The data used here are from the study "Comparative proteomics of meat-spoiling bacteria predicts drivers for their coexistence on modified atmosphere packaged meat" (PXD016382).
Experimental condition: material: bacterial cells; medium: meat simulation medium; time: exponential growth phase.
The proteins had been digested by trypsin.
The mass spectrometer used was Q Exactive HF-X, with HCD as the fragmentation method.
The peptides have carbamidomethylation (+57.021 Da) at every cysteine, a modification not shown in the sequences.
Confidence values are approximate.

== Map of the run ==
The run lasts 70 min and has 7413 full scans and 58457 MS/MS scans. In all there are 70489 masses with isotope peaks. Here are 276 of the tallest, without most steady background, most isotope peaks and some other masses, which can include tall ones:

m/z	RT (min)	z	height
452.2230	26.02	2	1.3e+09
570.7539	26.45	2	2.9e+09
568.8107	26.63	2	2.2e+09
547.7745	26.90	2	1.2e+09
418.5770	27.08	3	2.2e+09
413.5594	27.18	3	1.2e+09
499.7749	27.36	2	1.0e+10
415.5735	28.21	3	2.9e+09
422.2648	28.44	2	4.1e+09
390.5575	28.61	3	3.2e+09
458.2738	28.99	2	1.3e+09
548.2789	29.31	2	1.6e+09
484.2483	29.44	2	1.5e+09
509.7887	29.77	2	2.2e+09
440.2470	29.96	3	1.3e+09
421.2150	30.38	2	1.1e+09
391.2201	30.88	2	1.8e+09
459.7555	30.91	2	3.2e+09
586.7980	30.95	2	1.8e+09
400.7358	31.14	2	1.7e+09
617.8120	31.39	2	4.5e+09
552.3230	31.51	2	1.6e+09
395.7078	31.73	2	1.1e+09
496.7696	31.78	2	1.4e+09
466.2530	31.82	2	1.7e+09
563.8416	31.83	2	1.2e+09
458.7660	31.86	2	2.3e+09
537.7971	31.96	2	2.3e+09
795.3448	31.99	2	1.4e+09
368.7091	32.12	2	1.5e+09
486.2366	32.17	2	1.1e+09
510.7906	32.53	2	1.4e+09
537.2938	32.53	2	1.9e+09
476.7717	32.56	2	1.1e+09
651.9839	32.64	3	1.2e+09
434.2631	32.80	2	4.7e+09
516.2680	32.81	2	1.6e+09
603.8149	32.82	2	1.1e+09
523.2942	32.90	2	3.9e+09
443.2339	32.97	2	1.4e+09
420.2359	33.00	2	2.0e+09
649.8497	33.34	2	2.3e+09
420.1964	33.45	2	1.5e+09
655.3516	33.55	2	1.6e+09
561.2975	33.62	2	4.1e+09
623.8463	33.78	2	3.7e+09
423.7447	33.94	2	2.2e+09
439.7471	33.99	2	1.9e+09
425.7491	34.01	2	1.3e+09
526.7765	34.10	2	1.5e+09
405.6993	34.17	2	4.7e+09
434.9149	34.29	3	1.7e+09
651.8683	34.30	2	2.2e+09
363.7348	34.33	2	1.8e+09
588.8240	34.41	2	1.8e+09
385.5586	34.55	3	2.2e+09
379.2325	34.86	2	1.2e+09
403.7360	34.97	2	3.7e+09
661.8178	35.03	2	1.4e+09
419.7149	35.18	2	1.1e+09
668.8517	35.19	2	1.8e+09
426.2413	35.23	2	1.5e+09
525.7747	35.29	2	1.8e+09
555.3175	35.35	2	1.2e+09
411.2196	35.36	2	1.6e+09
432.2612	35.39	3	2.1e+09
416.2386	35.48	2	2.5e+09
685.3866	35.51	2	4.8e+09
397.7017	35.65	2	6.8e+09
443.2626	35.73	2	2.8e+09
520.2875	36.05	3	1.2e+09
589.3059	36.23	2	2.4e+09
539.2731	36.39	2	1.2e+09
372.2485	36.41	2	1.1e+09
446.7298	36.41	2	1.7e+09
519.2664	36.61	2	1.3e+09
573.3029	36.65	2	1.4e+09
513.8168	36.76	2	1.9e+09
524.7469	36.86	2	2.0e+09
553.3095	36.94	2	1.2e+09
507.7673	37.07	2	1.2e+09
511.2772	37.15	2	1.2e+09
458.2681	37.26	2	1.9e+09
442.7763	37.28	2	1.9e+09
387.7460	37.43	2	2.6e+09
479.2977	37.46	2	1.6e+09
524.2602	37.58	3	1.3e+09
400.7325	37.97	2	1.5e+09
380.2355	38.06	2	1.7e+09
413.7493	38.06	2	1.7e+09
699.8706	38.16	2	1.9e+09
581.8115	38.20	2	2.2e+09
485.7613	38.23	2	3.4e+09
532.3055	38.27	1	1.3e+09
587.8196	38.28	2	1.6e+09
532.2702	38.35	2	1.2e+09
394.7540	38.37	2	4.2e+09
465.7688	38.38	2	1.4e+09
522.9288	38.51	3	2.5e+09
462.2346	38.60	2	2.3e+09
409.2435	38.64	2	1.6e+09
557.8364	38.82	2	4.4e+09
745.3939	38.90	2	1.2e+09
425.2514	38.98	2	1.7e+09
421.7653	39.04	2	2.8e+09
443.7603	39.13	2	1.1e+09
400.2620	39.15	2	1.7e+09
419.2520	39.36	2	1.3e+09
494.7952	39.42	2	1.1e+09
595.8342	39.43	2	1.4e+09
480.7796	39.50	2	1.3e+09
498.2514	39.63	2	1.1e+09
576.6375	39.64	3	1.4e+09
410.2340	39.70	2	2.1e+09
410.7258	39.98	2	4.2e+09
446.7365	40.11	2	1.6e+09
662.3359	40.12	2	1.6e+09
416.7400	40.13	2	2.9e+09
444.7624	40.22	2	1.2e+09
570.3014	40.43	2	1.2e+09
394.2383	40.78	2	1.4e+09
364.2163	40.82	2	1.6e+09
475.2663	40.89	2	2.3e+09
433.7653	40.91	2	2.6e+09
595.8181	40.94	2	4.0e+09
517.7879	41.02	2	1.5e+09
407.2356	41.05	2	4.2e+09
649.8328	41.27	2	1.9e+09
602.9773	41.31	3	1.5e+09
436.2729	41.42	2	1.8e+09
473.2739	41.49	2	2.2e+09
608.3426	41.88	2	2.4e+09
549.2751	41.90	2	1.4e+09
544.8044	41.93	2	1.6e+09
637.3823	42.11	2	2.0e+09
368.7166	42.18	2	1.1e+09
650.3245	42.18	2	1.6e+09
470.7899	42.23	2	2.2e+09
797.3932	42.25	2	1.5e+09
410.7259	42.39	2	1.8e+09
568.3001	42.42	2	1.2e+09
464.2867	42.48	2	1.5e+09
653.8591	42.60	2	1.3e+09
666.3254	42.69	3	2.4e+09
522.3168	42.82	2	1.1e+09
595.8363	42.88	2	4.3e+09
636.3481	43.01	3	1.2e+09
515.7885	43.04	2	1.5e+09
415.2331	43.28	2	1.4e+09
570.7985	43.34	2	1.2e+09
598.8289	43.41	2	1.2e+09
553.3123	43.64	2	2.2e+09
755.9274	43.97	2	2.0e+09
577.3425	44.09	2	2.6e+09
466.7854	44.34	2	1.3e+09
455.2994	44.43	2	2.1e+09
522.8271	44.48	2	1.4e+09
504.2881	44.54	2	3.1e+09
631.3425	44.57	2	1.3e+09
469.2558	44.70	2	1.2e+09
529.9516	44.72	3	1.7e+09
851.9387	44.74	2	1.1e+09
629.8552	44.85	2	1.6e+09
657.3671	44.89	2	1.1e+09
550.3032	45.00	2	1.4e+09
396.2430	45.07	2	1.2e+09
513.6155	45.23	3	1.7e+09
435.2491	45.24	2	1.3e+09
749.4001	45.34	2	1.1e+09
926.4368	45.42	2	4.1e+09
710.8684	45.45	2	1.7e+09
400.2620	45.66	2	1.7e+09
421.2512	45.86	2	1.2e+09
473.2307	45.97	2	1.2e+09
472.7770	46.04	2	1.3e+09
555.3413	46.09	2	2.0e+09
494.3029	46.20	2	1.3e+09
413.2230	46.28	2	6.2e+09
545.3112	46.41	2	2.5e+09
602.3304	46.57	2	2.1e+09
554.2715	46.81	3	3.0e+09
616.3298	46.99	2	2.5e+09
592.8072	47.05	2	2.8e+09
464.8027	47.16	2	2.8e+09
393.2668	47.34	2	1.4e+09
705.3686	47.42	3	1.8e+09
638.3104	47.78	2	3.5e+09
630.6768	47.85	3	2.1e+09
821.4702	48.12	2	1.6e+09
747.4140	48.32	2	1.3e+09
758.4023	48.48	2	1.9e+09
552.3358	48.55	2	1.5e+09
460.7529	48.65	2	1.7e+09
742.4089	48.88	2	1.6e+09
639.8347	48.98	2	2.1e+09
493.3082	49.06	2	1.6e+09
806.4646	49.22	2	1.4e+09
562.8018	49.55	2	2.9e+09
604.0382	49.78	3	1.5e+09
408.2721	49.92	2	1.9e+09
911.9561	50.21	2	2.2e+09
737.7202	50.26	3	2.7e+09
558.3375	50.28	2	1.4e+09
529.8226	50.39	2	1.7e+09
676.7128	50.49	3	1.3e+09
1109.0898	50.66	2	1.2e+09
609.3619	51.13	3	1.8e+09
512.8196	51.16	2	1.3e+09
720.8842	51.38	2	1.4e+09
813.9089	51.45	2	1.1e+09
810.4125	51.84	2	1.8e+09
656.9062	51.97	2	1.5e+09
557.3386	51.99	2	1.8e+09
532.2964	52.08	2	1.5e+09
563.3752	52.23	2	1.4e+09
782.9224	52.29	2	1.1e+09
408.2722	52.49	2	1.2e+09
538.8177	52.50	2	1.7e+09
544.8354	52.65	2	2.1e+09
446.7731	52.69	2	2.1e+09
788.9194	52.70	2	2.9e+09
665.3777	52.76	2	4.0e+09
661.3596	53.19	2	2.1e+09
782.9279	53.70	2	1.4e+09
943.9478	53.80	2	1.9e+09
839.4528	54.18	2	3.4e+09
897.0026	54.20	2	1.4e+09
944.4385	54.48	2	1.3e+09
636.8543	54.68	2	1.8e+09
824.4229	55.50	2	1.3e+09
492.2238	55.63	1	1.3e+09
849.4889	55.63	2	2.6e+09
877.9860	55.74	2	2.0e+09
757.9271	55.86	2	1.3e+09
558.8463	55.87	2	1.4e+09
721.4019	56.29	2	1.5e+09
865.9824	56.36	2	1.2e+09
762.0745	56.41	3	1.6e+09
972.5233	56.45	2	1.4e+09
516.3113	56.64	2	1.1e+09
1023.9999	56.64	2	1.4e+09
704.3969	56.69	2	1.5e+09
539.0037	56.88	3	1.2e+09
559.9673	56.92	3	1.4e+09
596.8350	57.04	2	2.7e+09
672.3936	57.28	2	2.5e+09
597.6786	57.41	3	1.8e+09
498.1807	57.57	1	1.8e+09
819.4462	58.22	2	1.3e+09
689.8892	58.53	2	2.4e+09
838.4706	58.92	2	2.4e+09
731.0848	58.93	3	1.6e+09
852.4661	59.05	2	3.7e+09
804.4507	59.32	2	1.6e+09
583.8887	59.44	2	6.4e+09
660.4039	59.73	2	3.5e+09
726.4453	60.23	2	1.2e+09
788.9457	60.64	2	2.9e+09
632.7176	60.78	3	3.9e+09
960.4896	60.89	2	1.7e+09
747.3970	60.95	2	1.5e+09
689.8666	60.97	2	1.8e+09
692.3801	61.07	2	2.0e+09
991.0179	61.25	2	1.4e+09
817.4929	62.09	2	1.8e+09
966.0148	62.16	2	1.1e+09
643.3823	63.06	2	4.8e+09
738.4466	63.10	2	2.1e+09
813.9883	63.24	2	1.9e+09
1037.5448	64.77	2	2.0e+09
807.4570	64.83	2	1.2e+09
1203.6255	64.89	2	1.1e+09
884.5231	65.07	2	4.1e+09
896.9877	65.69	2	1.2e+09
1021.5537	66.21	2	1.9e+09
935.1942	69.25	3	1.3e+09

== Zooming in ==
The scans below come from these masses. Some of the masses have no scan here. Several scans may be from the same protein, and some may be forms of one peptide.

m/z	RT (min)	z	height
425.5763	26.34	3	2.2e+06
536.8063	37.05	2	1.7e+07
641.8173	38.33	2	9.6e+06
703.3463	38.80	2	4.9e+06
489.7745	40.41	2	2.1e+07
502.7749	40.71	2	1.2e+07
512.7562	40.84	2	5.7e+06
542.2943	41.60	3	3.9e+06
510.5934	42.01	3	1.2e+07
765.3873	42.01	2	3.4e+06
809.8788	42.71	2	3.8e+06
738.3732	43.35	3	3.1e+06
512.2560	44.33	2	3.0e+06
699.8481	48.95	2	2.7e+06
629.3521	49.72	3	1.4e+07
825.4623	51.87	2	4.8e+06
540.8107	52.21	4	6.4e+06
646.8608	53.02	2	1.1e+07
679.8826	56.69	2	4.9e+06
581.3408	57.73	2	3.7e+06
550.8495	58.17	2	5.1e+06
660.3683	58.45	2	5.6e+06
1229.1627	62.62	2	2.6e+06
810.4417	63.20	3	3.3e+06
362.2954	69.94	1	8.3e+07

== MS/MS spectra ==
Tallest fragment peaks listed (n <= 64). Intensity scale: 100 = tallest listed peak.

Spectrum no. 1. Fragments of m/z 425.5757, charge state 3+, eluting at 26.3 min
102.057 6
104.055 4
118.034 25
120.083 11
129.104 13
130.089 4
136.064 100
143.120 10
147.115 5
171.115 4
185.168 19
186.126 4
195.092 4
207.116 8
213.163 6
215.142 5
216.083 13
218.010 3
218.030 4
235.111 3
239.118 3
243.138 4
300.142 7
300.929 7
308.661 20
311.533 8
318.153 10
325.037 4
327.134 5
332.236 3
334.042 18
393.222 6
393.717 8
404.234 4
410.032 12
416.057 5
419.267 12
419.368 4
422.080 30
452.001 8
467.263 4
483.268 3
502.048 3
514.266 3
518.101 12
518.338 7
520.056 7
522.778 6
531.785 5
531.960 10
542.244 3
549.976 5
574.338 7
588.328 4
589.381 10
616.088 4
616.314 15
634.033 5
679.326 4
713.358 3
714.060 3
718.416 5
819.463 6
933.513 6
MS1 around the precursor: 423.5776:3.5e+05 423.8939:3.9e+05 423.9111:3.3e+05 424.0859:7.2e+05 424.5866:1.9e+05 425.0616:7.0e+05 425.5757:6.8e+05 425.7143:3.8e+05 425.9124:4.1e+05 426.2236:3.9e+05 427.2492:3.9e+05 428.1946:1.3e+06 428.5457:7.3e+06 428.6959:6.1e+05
Ions assigned: y1 147.115; y3 332.236; y4 419.267; y5 518.338; y6 589.381; y7 718.416; y8 819.463; y9 933.513; y9²⁺ 467.263; y10²⁺ 531.785; y11²⁺ 588.328; b2 213.163; y1-H2O 129.104; y1-NH3 130.089; y10-H2O²⁺ 522.778; a2 185.168; E immonium 102.057
Assignment: VLENTEAVSGKK
Confidence in the match: 99%
Other possibilities: nothing close
Source protein: DNA polymerase I (polA, A0A1D2LXK9)

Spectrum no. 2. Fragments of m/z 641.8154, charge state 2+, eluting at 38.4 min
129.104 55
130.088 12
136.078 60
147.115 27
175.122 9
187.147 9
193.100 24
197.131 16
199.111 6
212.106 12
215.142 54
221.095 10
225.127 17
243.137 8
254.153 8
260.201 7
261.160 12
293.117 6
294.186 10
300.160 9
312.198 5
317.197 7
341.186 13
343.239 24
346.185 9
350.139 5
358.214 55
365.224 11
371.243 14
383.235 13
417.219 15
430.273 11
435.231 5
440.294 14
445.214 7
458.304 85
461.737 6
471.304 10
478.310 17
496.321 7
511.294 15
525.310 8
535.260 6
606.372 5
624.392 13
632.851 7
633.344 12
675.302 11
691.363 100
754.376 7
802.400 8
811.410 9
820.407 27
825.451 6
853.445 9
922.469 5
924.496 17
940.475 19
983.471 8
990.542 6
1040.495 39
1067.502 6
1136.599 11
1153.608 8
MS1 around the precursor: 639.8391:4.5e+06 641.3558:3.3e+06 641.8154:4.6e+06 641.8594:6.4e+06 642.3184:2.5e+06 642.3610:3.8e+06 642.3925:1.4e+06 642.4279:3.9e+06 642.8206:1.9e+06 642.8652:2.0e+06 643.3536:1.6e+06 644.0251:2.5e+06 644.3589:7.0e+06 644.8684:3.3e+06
Ions assigned: y1 175.122; y3 317.197; y6 691.363; y6²⁺ 346.185; y7 820.407; y8 983.471; y9 1040.495; b2 243.137; b3 300.160; y7-H2O 802.400; b2-H2O 225.127; b4-H2O 445.214; a2 215.142; int. GYE 350.139; Y immonium 136.078
Assignment: ELGYEPNYAAR
Confidence in the match: 99%
Other possibilities: nothing close
Source protein: LacI family transcriptional regulator (BTBSAS_20211, A0A1D2KQB7)
Probable second peptide in the scan: KYQDYILPNK [z=2] - y1 147.115; y2 261.160; y3 358.214; b4 535.260; b6 811.410; b7 924.496; y8 990.542; y9 1153.608

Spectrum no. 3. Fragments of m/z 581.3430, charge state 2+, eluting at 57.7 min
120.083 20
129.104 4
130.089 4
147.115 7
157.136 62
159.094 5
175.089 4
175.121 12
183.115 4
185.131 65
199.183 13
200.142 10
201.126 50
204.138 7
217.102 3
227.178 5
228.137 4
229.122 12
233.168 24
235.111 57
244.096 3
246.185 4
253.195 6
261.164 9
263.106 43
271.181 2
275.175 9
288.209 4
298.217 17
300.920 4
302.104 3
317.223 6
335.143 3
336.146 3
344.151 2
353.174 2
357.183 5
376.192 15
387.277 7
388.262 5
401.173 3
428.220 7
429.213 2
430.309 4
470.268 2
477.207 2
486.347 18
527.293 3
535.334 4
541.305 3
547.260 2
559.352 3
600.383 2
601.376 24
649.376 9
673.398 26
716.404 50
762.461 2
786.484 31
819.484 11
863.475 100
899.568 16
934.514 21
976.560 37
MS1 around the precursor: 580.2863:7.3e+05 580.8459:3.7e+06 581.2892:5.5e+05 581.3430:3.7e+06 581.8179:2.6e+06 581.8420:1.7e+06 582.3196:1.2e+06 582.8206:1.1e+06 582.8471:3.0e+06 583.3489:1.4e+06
Ions assigned: y1 147.115; y2 246.185; y3 317.223; y4 430.309; y5 559.352; y6 673.398; y7 786.484; y8 899.568; b2 263.106; b3 376.192; y1-H2O 129.104; y1-NH3 130.089; a2 235.111; int. INE 357.183; int. NELA 428.220; int. LINE 470.268; F immonium 120.083
Assignment: DFLINELAVK
Confidence in the match: 90%
Other possibilities: nothing close
Source protein: Isocitrate dehydrogenase [NADP] (icd, A0A1D2KYG9)
Probable second peptide in the scan: ALIFDDVVIR [z=2] - y1 175.121; b2 185.131; y2 288.209; b3 298.217; y3 387.277; y4 486.347; y5 601.376; y6 716.404; y7 863.475; y8 976.560

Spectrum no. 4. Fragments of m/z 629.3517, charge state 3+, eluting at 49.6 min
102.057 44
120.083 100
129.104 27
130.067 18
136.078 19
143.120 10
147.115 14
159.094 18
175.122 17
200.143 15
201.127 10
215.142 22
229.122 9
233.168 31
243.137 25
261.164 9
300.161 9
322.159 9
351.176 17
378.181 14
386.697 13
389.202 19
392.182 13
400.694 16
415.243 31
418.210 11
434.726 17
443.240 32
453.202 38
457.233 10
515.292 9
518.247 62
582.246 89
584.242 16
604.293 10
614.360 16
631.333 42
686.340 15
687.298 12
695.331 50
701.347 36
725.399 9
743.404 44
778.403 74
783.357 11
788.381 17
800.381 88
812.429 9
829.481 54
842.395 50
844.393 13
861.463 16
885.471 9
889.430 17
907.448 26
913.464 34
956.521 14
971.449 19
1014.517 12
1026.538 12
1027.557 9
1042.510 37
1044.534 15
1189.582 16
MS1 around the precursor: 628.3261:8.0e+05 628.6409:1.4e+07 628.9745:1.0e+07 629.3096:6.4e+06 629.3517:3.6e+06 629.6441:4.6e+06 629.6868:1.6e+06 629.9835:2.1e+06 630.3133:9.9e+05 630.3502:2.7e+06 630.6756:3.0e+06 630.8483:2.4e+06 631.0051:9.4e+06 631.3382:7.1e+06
Ions assigned: y1 147.115; y7 829.481; y7²⁺ 415.243; b5 515.292; b6 614.360; b7 743.404; b9 956.521; y1-H2O 129.104; y9-NH3 1027.557; b7-H2O 725.399; b16-H2O²⁺ 861.463; E immonium 102.057
Assignment: KGITDVEVNTPETLLEK
Confidence in the match: 90%
Other possibilities: nothing close
Source protein: DNA polymerase I (polA, A0A1D2LXK9)
Probable second peptide in the scan: LTNHGYNIEFIEMM(ox)R [z=3] - y1 175.122; b2 215.142; y2 322.159; y3 453.202; y4 582.246; b6 686.340; y5 695.331; b7 800.381; b8 913.464; y7 971.449; b9 1042.510; b10 1189.582

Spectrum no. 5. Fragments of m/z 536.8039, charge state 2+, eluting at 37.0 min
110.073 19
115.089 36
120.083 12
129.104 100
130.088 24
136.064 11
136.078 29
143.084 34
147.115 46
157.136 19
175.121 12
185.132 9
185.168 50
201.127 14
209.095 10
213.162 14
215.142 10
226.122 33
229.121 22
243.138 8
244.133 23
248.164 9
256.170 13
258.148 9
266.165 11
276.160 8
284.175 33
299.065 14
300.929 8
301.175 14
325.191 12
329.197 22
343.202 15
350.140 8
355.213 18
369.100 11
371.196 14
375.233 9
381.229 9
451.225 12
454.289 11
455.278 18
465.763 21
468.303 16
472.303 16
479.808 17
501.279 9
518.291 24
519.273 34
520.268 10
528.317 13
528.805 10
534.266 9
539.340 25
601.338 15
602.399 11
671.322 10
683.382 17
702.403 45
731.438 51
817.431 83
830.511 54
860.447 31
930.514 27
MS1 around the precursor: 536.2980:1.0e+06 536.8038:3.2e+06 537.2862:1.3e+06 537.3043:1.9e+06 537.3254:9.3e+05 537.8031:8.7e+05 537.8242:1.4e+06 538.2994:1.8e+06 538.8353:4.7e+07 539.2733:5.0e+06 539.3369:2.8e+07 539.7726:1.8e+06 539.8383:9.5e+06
Ions assigned: y1 147.115; y2 284.175; y3 355.213; y4 468.303; y5 539.340; y6 702.403; y7 817.431; y8 930.514; y8²⁺ 465.763; y9²⁺ 501.279; b2 143.084; b3 256.170; b4 371.196; b5 534.266; y1-H2O 129.104; y1-NH3 130.088; y2-H2O 266.165; a2 115.089; a4 343.202; int. DYA 350.140; H immonium 110.073; Y immonium 136.078
Assignment: AAIDYALAHK
Confidence in the match: 99%
Other possibilities: nothing close
Source protein: Isocitrate dehydrogenase [NADP] (icd, A0A1D2KYG9)

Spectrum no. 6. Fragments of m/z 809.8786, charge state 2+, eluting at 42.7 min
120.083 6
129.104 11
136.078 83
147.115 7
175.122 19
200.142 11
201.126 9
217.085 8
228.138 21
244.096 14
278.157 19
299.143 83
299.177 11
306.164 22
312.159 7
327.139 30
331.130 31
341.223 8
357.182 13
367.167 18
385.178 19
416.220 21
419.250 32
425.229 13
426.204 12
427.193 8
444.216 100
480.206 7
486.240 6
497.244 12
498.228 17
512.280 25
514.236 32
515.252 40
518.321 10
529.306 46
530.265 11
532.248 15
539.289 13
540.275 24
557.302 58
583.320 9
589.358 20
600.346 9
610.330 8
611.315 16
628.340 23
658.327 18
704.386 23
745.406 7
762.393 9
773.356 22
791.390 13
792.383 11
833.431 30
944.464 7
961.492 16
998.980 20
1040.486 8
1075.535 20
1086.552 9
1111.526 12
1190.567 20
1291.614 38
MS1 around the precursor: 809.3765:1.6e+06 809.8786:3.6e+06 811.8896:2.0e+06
Ions assigned: y1 175.122; y2 306.164; y3 419.250; y4 518.321; y5 589.358; y6 704.386; y7 833.431; y8 961.492; y9 1075.535; y10 1190.567; y11 1291.614; b2 327.139; y8-NH3 944.464; a2 299.143; int. TDN 331.130; Y immonium 136.078
Assignment: YYTDNQEDAVIMR with an M+1 precursor
Confidence in the match: 99%
Other possibilities: nothing close
Source protein: Ribosomal-protein-alanine N-acetyltransferase (rimI, A0A1D2JQZ4)

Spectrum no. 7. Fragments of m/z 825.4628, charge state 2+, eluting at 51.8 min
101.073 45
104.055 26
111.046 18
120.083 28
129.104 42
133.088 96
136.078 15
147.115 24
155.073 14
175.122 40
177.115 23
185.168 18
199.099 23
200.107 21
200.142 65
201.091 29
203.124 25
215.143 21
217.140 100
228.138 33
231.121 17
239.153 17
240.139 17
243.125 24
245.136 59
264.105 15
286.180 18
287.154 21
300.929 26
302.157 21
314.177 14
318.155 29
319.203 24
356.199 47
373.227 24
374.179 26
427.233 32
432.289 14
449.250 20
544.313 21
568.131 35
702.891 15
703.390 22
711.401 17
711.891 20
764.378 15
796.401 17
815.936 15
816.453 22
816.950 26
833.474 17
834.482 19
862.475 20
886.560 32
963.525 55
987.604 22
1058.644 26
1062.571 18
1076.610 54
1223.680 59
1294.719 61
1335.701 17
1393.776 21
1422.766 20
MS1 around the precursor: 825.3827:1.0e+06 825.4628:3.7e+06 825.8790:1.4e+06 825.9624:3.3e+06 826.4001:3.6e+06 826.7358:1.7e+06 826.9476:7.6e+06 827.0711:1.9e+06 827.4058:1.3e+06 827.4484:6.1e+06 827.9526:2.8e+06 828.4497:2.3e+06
Ions assigned: y1 175.122; y7 862.475; y8 963.525; y9 1076.610; y10 1223.680; y11 1294.719; y12 1422.766; y12²⁺ 711.891; b2 228.138; b3 356.199; b4 427.233; y12-H2O²⁺ 702.891; y12-NH3²⁺ 703.390; a2 200.142; prec-H2O²⁺ 816.453; prec-NH3²⁺ 816.950; Q immonium 101.073; F immonium 120.083
Assignment: NLQAFLTDETLTKR
Confidence in the match: 99%
Other possibilities: nothing close
Source protein: DNA polymerase I (polA, A0A1D2LXK9)

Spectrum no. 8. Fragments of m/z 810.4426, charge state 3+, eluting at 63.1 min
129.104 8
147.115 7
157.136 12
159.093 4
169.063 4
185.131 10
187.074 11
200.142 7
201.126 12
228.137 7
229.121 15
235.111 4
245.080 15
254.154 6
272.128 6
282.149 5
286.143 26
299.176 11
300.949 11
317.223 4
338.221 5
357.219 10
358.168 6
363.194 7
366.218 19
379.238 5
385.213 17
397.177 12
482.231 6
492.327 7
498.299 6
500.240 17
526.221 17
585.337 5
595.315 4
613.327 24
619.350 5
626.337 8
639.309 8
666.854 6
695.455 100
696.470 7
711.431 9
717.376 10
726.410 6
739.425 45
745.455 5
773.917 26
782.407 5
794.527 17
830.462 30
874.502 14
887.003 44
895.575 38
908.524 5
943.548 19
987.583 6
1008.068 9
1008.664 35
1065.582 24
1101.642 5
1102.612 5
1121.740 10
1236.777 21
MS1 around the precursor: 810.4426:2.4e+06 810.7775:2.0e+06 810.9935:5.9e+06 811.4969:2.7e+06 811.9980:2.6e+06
Ions assigned: y1 147.115; y3 363.194; y12²⁺ 666.854; y13²⁺ 717.376; y14²⁺ 773.917; y15²⁺ 830.462; y16²⁺ 887.003; y17²⁺ 943.548; y18²⁺ 1008.068; y19²⁺ 1065.582; b2 187.074; y1-H2O 129.104; b2-H2O 169.063; b3-H2O 282.149; b4-H2O 397.177; b5-H2O 526.221; b6-H2O 639.309; int. IDE 358.168
Assignment: EGIDEILIITGDRDLTQLASEK
Confidence in the match: 99%
Other possibilities: nothing close
Source protein: DNA polymerase I (polA, A0A1D2LXK9)
Probable second peptide in the scan: DIGVDIITVPPAIIGK [z=2] - b2 229.121; b3 286.143; y3 317.223; b4 385.213; b5 500.240; b6 613.327; y7 695.455; b7 726.410; y8 794.527; y9 895.575; y10 1008.664; y11 1121.740; y12 1236.777

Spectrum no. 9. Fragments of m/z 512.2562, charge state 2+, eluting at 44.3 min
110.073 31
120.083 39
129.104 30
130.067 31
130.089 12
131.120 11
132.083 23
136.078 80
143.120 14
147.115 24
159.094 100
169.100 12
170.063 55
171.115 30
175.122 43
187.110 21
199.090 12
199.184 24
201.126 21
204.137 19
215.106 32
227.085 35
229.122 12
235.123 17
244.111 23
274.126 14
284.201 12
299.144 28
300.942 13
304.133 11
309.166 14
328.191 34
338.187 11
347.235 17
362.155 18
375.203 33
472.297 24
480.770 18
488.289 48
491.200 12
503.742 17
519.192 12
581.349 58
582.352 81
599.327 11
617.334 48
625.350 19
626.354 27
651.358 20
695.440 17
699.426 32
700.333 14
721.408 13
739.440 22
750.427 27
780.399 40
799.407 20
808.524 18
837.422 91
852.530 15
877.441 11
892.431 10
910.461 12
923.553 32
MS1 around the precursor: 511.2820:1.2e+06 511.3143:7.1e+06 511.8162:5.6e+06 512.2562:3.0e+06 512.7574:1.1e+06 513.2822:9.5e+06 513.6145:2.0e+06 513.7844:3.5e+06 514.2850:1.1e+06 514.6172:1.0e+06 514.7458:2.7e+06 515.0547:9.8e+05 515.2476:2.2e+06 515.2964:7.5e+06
Ions assigned: y1 175.122; y3 375.203; y4 488.289; y5 617.334; y6 780.399; y7 837.422; b2 244.111; y5-H2O 599.327; prec-NH3²⁺ 503.742; Y immonium 136.078; W immonium 159.094
Assignment: WGYELAER
Confidence in the match: 99%
Other possibilities: nothing close
Source protein: Isocitrate dehydrogenase [NADP] (icd, A0A1D2KYG9)

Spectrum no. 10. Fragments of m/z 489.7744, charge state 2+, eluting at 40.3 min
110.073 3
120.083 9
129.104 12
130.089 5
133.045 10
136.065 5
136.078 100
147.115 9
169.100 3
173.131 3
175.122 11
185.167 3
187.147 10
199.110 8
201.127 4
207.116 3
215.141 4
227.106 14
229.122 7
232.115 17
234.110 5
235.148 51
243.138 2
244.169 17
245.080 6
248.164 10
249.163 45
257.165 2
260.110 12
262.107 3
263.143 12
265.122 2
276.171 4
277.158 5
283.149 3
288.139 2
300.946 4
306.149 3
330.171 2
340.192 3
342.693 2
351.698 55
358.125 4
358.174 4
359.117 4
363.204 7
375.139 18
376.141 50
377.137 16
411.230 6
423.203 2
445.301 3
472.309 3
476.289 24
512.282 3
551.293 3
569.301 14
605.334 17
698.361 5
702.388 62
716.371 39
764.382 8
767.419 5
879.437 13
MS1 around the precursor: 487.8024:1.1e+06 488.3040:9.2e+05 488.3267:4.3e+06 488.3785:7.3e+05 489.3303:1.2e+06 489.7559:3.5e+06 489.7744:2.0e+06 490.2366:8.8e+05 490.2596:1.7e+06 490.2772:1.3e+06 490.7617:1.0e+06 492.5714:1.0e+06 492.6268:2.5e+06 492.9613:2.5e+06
Ions assigned: y1 175.122; y3 363.204; y4 476.289; y5 605.334; y6 702.388; y6²⁺ 351.698; b2 277.158; y6-H2O²⁺ 342.693; a2 249.163; int. IT-CO 187.147; int. PE-CO 199.110; int. IT 215.141; int. PE 227.106; int. EI 243.138; int. IPE 340.192; Y immonium 136.078
Assignment: YIPEITSR
Confidence in the match: 98%
Other possibilities: nothing close
Source protein: DNA polymerase I (polA, A0A1D2LXK9)

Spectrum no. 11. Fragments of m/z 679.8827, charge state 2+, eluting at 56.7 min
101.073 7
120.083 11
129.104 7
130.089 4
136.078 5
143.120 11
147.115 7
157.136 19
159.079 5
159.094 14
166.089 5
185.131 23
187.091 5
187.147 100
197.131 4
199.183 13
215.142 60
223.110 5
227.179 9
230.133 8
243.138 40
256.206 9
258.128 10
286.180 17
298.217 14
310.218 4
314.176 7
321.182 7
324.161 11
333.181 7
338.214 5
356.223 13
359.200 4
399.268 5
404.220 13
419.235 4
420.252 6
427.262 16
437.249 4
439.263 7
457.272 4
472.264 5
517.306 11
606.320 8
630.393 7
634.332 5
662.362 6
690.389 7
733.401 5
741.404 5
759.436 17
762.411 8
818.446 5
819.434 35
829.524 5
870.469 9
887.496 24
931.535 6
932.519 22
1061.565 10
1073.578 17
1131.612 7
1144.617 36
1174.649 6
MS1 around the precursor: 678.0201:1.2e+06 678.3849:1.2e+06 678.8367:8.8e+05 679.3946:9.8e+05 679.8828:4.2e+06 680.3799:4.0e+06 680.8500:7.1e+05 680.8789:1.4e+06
Ions assigned: y1 147.115; y3 333.181; y4 404.220; y5 517.306; y6 630.393; y7 759.436; y8 887.496; y9 1073.578; y10 1144.617; b2 215.142; b3 286.180; b4 472.264; y1-H2O 129.104; y1-NH3 130.089; y8-NH3 870.469; b2-H2O 197.131; a2 187.147; int. IL-CO 199.183; int. IL 227.179; int. AW-CO 230.133; int. EI 243.138; int. AW 258.128; int. EIL-H2O 338.214; int. EIL 356.223; Q immonium 101.073; W immonium 159.094
Assignment: TIAWQEILAGEK
Confidence in the match: 99%
Other possibilities: nothing close
Source protein: Isocitrate dehydrogenase [NADP] (icd, A0A1D2KYG9)
Probable second peptide in the scan: AILELGGVADVSSK [z=2] - b2 185.131; b3 298.217; y3 321.182; y4 420.252; b4 427.262; y6 606.320; y8 762.411; y9 819.434; y10 932.519; y11 1061.565; y12 1174.649

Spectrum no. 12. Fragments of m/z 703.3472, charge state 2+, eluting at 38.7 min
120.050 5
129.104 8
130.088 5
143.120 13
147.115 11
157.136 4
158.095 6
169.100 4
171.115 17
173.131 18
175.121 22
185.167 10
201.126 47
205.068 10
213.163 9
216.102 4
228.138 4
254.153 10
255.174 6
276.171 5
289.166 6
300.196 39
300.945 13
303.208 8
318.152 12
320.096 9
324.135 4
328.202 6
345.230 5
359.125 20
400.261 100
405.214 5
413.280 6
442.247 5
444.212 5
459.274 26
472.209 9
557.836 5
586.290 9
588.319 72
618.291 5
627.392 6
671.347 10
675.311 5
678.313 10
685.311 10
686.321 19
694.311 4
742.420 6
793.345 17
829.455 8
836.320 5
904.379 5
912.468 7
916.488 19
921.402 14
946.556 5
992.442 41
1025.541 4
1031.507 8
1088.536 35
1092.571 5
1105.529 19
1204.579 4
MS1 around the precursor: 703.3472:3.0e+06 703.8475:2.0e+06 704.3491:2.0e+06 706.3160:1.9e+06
Ions assigned: y1 147.115; y3 303.208; y4 400.261; y6 627.392; y7 742.420; y8 829.455; y9 916.488; y10 1031.507; y11 1088.536; y12²⁺ 618.291; b2 171.115; b3 318.152; y1-H2O 129.104; y1-NH3 130.088; y12-CH4SO²⁺ 586.290; b3-CH4SO 254.153; a2 143.120; prec-CH4SO²⁺ 671.347; int. M(ox)GD 320.096
Assignment: GLM(ox)GDSSDNIPGVK
Confidence in the match: 99%
Other possibilities: nothing close
Source protein: DNA polymerase I (polA, A0A1D2LXK9)
Probable second peptide in the scan: SLVIAQDSADETR [z=2] - y1 175.121; b2 201.126; y2 276.171; b3 300.196; y3 405.214; b4 413.280; y6 678.313; y7 793.345; y8 921.402; y9 992.442; y10 1105.529

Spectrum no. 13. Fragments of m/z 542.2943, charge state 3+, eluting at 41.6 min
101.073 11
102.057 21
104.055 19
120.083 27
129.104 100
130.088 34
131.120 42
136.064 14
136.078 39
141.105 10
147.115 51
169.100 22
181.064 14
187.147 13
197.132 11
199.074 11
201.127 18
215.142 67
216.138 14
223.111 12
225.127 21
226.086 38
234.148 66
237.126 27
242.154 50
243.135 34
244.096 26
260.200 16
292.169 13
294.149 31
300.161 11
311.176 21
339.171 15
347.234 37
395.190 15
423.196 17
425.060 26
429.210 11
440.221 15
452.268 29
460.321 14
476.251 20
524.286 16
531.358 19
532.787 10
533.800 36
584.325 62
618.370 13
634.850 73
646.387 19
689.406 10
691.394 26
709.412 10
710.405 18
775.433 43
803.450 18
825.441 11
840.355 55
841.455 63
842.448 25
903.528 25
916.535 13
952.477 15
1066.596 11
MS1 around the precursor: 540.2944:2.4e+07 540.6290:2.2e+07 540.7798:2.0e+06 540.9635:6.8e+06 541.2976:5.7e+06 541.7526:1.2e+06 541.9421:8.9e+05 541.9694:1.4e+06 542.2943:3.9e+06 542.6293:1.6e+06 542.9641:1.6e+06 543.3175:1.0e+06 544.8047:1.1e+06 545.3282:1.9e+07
Ions assigned: y1 147.115; y2 234.148; y3 347.234; y4 460.321; y5 531.358; y6 646.387; y7 775.433; y8 903.528; y8²⁺ 452.268; y9 1066.596; y9²⁺ 533.800; y10²⁺ 584.325; y11²⁺ 634.850; y12²⁺ 691.394; b2 244.096; y1-H2O 129.104; y1-NH3 130.088; y2-H2O 216.138; b2-H2O 226.086; b3-H2O 339.171; b4-H2O 440.221; a1 102.057; int. LT-CO 187.147; int. LT-H2O 197.132; int. LS 201.127; int. LT 215.142; int. YK 292.169; int. DAL 300.161; Y immonium 136.078
Assignment: ENLTTYKEDALLSK
Confidence in the match: 99%
Other possibilities: nothing close
Source protein: DNA polymerase I (polA, A0A1D2LXK9)

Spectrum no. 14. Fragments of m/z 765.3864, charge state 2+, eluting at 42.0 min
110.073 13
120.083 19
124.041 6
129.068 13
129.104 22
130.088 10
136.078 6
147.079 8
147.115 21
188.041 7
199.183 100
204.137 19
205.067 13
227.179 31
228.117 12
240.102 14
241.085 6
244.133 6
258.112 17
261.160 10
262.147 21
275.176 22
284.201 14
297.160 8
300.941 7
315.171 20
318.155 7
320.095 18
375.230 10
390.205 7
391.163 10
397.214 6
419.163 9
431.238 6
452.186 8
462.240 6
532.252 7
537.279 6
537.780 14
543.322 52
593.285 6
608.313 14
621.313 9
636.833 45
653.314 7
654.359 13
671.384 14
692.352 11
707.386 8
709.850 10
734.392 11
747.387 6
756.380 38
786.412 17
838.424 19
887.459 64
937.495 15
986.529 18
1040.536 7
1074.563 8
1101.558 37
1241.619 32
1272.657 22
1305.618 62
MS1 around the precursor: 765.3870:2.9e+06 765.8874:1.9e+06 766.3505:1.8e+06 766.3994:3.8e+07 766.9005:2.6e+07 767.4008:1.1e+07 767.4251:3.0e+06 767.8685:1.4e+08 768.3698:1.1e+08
Ions assigned: y1 147.115; y2 204.137; y3 275.176; y4 390.205; y5 537.279; y6 608.313; y7 707.386; y8 838.424; y9 937.495; y10 1074.563; y10²⁺ 537.780; y12 1272.657; y12²⁺ 636.833; b2 258.112; y1-H2O 129.104; y1-NH3 130.088; y13-NH3²⁺ 692.352; b2-H2O 240.102; b2-NH3 241.085; prec-H2O²⁺ 756.380; H immonium 110.073; F immonium 120.083
Assignment: EQPTHVMVAFDAGK
Confidence in the match: 99%
Other possibilities: nothing close
Source protein: DNA polymerase I (polA, A0A1D2LXK9)

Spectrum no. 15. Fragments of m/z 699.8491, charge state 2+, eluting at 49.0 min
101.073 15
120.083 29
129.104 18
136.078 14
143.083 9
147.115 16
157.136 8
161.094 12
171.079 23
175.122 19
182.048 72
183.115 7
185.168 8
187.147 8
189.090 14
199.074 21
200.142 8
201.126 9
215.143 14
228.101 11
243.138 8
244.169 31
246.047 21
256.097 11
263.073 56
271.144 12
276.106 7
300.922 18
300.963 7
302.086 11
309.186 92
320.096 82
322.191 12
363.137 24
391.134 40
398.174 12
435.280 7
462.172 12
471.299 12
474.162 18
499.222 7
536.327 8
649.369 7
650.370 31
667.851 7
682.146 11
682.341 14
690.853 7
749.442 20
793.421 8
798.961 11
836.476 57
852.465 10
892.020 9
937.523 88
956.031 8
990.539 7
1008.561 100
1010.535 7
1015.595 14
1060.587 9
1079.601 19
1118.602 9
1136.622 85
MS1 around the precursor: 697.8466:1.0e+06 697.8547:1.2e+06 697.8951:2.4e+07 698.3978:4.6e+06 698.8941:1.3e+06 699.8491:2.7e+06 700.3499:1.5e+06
Ions assigned: y1 175.122; y2 322.191; y3 435.280; y4 536.327; y5 650.370; y6 749.442; y7 836.476; y8 937.523; y9 1008.561; y10 1079.601; y11 1136.622; b2 263.073; b3 320.096; b4 391.134; b5 462.172; y11-H2O 1118.602; b2-CH4SO 199.074; b3-CH4SO 256.097; b3-H2O 302.086; b5-CH4SO 398.174; b6-CH4SO 499.222; a4 363.137; prec-CH4SO²⁺ 667.851; int. AA 143.083; int. TS-CO 161.094; int. TS-H2O 171.079; int. TL-CO 187.147; int. TS 189.090; int. TL 215.143; int. M(ox)GA 276.106; F immonium 120.083
Assignment: DM(ox)GAATSVNTLFR
Confidence in the match: 99%
Other possibilities: nothing close
Source protein: MFS transporter (CNY62_03020, A0A1D2LY88)

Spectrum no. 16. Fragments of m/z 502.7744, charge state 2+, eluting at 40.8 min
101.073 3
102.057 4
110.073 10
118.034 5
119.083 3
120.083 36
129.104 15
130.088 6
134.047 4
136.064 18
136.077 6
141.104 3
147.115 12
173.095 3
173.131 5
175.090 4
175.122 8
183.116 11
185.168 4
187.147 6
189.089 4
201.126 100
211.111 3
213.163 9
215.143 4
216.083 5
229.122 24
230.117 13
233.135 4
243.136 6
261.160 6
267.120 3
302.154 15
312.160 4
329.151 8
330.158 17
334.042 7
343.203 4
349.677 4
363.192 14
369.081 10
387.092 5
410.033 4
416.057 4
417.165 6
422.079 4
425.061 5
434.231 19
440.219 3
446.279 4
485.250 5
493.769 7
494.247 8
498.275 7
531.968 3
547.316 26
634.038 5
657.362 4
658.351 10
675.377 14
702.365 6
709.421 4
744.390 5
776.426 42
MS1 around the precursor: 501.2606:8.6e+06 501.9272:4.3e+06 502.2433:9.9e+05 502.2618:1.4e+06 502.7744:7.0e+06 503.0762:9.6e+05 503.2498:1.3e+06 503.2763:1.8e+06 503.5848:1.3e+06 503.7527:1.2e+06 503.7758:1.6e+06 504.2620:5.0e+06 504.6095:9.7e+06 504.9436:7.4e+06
Ions assigned: y1 147.115; y3 363.192; y4 434.231; y5 547.316; y6 675.377; y7 776.426; b2 229.122; y1-H2O 129.104; y1-NH3 130.088; y6-H2O 657.362; y6-NH3 658.351; b2-H2O 211.111; b3-H2O 312.160; b4-H2O 440.219; a2 201.126; prec-H2O²⁺ 493.769; int. LT-CO 187.147; int. LT 215.143; int. TQ 230.117; int. LTQ 343.203; Q immonium 101.073; E immonium 102.057
Assignment: DLTQLASEK
Confidence in the match: 99%
Other possibilities: nothing close
Source protein: DNA polymerase I (polA, A0A1D2LXK9)

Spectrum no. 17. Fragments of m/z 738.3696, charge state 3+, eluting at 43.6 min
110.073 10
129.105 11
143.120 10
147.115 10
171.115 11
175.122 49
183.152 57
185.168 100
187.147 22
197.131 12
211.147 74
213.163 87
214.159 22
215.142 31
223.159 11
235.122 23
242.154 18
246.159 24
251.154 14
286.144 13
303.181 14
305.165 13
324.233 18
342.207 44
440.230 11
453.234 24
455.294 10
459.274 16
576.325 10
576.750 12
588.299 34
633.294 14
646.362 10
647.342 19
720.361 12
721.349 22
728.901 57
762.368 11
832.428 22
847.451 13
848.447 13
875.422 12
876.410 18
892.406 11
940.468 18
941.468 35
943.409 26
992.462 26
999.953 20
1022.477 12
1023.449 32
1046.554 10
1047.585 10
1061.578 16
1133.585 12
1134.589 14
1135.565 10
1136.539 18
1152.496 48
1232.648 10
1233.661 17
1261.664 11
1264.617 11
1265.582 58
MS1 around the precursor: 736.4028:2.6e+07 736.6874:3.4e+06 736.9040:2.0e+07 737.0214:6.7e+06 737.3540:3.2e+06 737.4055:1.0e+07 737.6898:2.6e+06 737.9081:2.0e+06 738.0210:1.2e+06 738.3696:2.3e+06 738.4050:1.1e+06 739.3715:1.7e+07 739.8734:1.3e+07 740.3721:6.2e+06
Ions assigned: nothing assigned
Assignment: no reliable match

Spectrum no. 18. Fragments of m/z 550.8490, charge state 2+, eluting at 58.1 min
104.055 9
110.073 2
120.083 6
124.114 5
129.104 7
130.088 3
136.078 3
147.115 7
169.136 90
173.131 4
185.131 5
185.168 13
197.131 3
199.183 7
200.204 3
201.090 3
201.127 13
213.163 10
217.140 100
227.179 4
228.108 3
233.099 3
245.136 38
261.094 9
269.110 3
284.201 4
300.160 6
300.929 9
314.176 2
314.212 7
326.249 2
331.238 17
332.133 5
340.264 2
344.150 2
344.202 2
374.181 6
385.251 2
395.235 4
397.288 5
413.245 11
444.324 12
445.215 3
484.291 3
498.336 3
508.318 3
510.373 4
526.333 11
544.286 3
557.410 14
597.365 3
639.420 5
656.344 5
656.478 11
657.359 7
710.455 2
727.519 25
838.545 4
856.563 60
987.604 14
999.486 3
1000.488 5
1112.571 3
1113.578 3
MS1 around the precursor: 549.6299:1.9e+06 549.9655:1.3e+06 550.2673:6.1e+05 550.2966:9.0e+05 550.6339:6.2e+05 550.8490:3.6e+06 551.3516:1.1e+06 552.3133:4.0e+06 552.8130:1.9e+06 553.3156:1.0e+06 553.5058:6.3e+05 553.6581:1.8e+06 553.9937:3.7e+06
Ions assigned: y1 147.115; y3 331.238; y4 444.324; y5 557.410; y6 656.478; y7 727.519; y8 856.563; y9 987.604; b2 245.136; b3 374.181; b4 445.215; b5 544.286; y1-H2O 129.104; y1-NH3 130.088; y2-NH3 201.127; y3-NH3 314.212; y8-H2O 838.545; a2 217.140; int. LA 185.131; int. VL-CO 185.168; int. LI-CO 199.183; int. EA 201.090; int. VL 213.163; int. LI 227.179; int. ME-CO 233.099; int. ME 261.094; int. AVL 284.201; int. EAV 300.160; int. VLI 326.249; int. MEA 332.133; int. LIL 340.264; int. AVLI 397.288; int. EAVL 413.245; M immonium 104.055
Assignment: LMEAVLILAK
Confidence in the match: 99%
Other possibilities: nothing close
Source protein: Ribosomal-protein-alanine N-acetyltransferase (rimI, A0A1D2JQZ4)

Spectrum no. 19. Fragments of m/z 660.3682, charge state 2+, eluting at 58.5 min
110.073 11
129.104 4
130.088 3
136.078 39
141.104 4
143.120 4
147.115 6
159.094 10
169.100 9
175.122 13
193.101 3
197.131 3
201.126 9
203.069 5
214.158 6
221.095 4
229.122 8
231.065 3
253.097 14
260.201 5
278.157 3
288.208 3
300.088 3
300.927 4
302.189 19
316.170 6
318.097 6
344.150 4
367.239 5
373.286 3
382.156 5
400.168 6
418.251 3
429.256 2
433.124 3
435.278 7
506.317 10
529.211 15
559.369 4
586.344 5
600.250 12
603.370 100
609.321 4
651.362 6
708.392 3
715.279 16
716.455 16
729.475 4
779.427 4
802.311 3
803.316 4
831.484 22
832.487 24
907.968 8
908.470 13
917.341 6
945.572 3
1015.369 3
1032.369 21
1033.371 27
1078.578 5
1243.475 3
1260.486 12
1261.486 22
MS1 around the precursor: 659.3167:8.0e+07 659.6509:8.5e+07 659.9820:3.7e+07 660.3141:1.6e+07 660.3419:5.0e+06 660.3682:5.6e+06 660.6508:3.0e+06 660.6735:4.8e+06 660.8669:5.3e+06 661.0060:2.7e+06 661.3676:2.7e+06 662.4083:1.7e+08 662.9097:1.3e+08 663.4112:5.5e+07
Ions assigned: y1 147.115; y2 278.157; y5 609.321; y6 708.392; y7 779.427; y8 908.470; y10 1078.578; y1-H2O 129.104; y1-NH3 130.088; a2 214.158; prec-H2O²⁺ 651.362
Assignment: QLGIEAVSLMMK
Confidence in the match: 90%
Other possibilities: nothing close
Source protein: LacI family transcriptional regulator (BTBSAS_20211, A0A1D2KQB7)

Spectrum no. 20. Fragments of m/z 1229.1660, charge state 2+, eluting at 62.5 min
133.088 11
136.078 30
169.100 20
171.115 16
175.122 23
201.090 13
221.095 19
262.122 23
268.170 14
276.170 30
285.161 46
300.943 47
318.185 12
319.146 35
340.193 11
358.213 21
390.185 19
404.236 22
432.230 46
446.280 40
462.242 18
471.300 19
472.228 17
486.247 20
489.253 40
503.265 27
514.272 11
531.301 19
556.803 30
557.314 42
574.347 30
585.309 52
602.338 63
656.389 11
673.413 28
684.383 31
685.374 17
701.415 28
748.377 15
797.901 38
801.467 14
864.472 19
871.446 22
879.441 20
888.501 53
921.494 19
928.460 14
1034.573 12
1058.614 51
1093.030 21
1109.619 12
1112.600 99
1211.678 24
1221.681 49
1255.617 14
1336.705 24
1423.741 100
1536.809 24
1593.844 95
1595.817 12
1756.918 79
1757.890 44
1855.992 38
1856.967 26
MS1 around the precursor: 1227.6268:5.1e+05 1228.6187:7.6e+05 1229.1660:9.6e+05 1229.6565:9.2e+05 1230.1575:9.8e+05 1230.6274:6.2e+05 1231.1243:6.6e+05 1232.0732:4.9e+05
Ions assigned: y1 175.122; y2 276.170; y4 446.280; y6 673.413; y7 801.467; y8 888.501; y10 1058.614; y11 1221.681; y12 1336.705; y13 1423.741; y14 1536.809; y15 1593.844; y16 1756.918; y17 1855.992; b2 171.115; b3 285.161; b4 432.230; b5 489.253; b6 602.338; b7 701.415; b8 864.472; b9 921.494; b10 1034.573; y6-NH3 656.389; b5-NH3 472.228; b6-NH3 585.309; b7-NH3 684.383; a4 404.236; a6 574.347; int. YG 221.095; int. NF 262.122; int. FGI 318.185; int. NFG 319.146; Y immonium 136.078
Assignment: AVNFGIVYGISDYGLSQNLGITR
Confidence in the match: 99%
Other possibilities: nothing close
Source protein: DNA polymerase I (polA, A0A1D2LXK9)

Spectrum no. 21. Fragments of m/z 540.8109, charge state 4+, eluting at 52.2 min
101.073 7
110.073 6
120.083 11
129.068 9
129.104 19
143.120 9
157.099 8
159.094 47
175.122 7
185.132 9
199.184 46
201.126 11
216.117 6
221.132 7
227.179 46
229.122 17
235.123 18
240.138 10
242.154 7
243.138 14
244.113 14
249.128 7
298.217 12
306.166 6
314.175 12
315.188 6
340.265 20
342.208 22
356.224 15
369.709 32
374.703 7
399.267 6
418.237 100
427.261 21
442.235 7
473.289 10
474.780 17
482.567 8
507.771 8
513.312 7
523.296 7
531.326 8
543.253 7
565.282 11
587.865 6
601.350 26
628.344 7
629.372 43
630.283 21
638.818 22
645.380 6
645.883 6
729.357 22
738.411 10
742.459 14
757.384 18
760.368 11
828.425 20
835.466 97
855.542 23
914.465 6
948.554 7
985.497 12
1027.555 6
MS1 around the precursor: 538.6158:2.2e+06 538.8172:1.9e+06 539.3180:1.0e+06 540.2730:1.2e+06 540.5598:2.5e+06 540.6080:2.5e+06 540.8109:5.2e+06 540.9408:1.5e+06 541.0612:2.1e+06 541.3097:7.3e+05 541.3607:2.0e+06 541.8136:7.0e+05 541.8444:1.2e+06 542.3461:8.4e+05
Ions assigned: nothing assigned
Assignment: unidentified

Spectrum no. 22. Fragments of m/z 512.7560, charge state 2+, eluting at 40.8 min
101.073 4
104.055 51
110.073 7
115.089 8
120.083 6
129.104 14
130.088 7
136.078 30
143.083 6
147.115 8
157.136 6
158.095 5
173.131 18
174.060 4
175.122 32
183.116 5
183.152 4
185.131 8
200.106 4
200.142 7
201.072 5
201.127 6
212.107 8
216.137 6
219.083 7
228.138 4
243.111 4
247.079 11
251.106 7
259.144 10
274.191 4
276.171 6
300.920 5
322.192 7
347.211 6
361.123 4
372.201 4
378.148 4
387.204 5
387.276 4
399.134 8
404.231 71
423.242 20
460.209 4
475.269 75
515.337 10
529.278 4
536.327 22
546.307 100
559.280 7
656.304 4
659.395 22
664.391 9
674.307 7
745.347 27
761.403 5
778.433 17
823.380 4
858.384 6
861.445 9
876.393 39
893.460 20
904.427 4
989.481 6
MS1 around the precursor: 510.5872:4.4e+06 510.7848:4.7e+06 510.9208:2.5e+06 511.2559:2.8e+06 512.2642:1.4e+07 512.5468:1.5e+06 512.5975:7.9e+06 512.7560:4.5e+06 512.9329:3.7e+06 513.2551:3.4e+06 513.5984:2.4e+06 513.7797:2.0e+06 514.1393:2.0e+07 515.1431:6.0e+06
Ions assigned: y1 175.122; y2 322.192; y3 423.242; y4 536.327; y5 664.391; y6 778.433; y7 893.460; b2 247.079; b3 361.123; y1-NH3 158.095; y6-NH3 761.403; a2 219.083; Q immonium 101.073; M immonium 104.055; F immonium 120.083
Assignment: MDNQLTFR
Confidence in the match: 99%
Other possibilities: nothing close
Source protein: Ribosomal-protein-alanine N-acetyltransferase (rimI, A0A1D2JQZ4)

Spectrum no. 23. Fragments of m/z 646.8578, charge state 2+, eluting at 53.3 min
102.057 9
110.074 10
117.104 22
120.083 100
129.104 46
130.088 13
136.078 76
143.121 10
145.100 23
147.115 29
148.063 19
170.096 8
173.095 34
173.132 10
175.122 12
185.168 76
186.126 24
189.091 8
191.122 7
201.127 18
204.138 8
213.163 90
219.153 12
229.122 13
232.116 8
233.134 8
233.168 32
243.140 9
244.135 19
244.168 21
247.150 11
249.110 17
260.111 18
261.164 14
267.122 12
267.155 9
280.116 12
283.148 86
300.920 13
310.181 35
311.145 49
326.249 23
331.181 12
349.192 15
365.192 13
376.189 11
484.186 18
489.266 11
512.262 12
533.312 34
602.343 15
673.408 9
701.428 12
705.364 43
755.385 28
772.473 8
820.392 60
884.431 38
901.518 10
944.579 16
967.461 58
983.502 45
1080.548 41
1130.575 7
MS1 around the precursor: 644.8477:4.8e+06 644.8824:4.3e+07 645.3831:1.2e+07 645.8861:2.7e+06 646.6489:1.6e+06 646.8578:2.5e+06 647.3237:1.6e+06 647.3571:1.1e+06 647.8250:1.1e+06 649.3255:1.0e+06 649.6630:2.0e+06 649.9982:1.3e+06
Ions assigned: y1 175.122; y5 533.312; y7 705.364; y8 820.392; y9 967.461; y10 1080.548; b2 213.163; b3 326.249; a2 185.168; F immonium 120.083
Assignment: LVLFDGN(deam)SLASR
Confidence in the match: 95%
Other possibilities: nothing close
Source protein: DNA polymerase I (polA, A0A1D2LXK9)

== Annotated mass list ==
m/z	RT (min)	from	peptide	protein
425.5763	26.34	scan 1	VLENTEAVSGKK	polA
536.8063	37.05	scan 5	AAIDYALAHK	icd
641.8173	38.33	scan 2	ELGYEPNYAAR	LacI family transcriptional regulator (A0A1D2KQB7)
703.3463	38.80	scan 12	GLM(ox)GDSSDNIPGVK	polA
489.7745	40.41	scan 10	YIPEITSR	polA
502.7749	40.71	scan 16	DLTQLASEK	polA
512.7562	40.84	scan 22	MDNQLTFR	rimI
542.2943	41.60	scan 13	ENLTTYKEDALLSK	polA
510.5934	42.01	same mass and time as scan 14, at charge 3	EQPTHVMVAFDAGK	polA
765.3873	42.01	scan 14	EQPTHVMVAFDAGK	polA
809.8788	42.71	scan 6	YYTDNQEDAVIMR with an M+1 precursor	rimI
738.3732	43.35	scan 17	not assigned	-
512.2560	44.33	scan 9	WGYELAER	icd
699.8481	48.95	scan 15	DM(ox)GAATSVNTLFR	MFS transporter (A0A1D2LY88)
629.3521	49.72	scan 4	KGITDVEVNTPETLLEK	polA
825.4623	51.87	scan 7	NLQAFLTDETLTKR	polA
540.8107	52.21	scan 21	not assigned	-
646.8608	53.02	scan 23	LVLFDGN(deam)SLASR	polA
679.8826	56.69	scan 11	TIAWQEILAGEK	icd
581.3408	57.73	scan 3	DFLINELAVK	icd
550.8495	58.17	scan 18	LMEAVLILAK	rimI
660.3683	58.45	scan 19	QLGIEAVSLMMK	LacI family transcriptional regulator (A0A1D2KQB7)
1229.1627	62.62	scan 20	AVNFGIVYGISDYGLSQNLGITR	polA
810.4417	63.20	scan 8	EGIDEILIITGDRDLTQLASEK	polA
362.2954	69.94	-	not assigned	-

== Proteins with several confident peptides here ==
- Scans 1, 4, 7, 8, 10, 12, 13, 14, 16, 20 and 23: 11 peptides of DNA polymerase I (polA, A0A1D2LXK9). These scans cover residues 6-17, 50-63, 125-146, 154-170, 183-196, 216-227, 230-243, 359-372, 710-732 and 775-782 of its 879 residues.
- Scans 2 and 19: 2 peptides of LacI family transcriptional regulator (BTBSAS_20211, A0A1D2KQB7). These scans cover residues 42-52 and 296-307 of its 329 residues.
- Scans 3, 5, 9 and 11: 4 peptides of Isocitrate dehydrogenase [NADP] (icd, A0A1D2KYG9). These scans cover residues 54-65, 167-176, 202-211 and 234-241 of its 422 residues.
- Scans 6, 18 and 22: 3 peptides of Ribosomal-protein-alanine N-acetyltransferase (rimI, A0A1D2JQZ4). These scans cover residues 1-8, 89-98 and 134-146 of its 157 residues.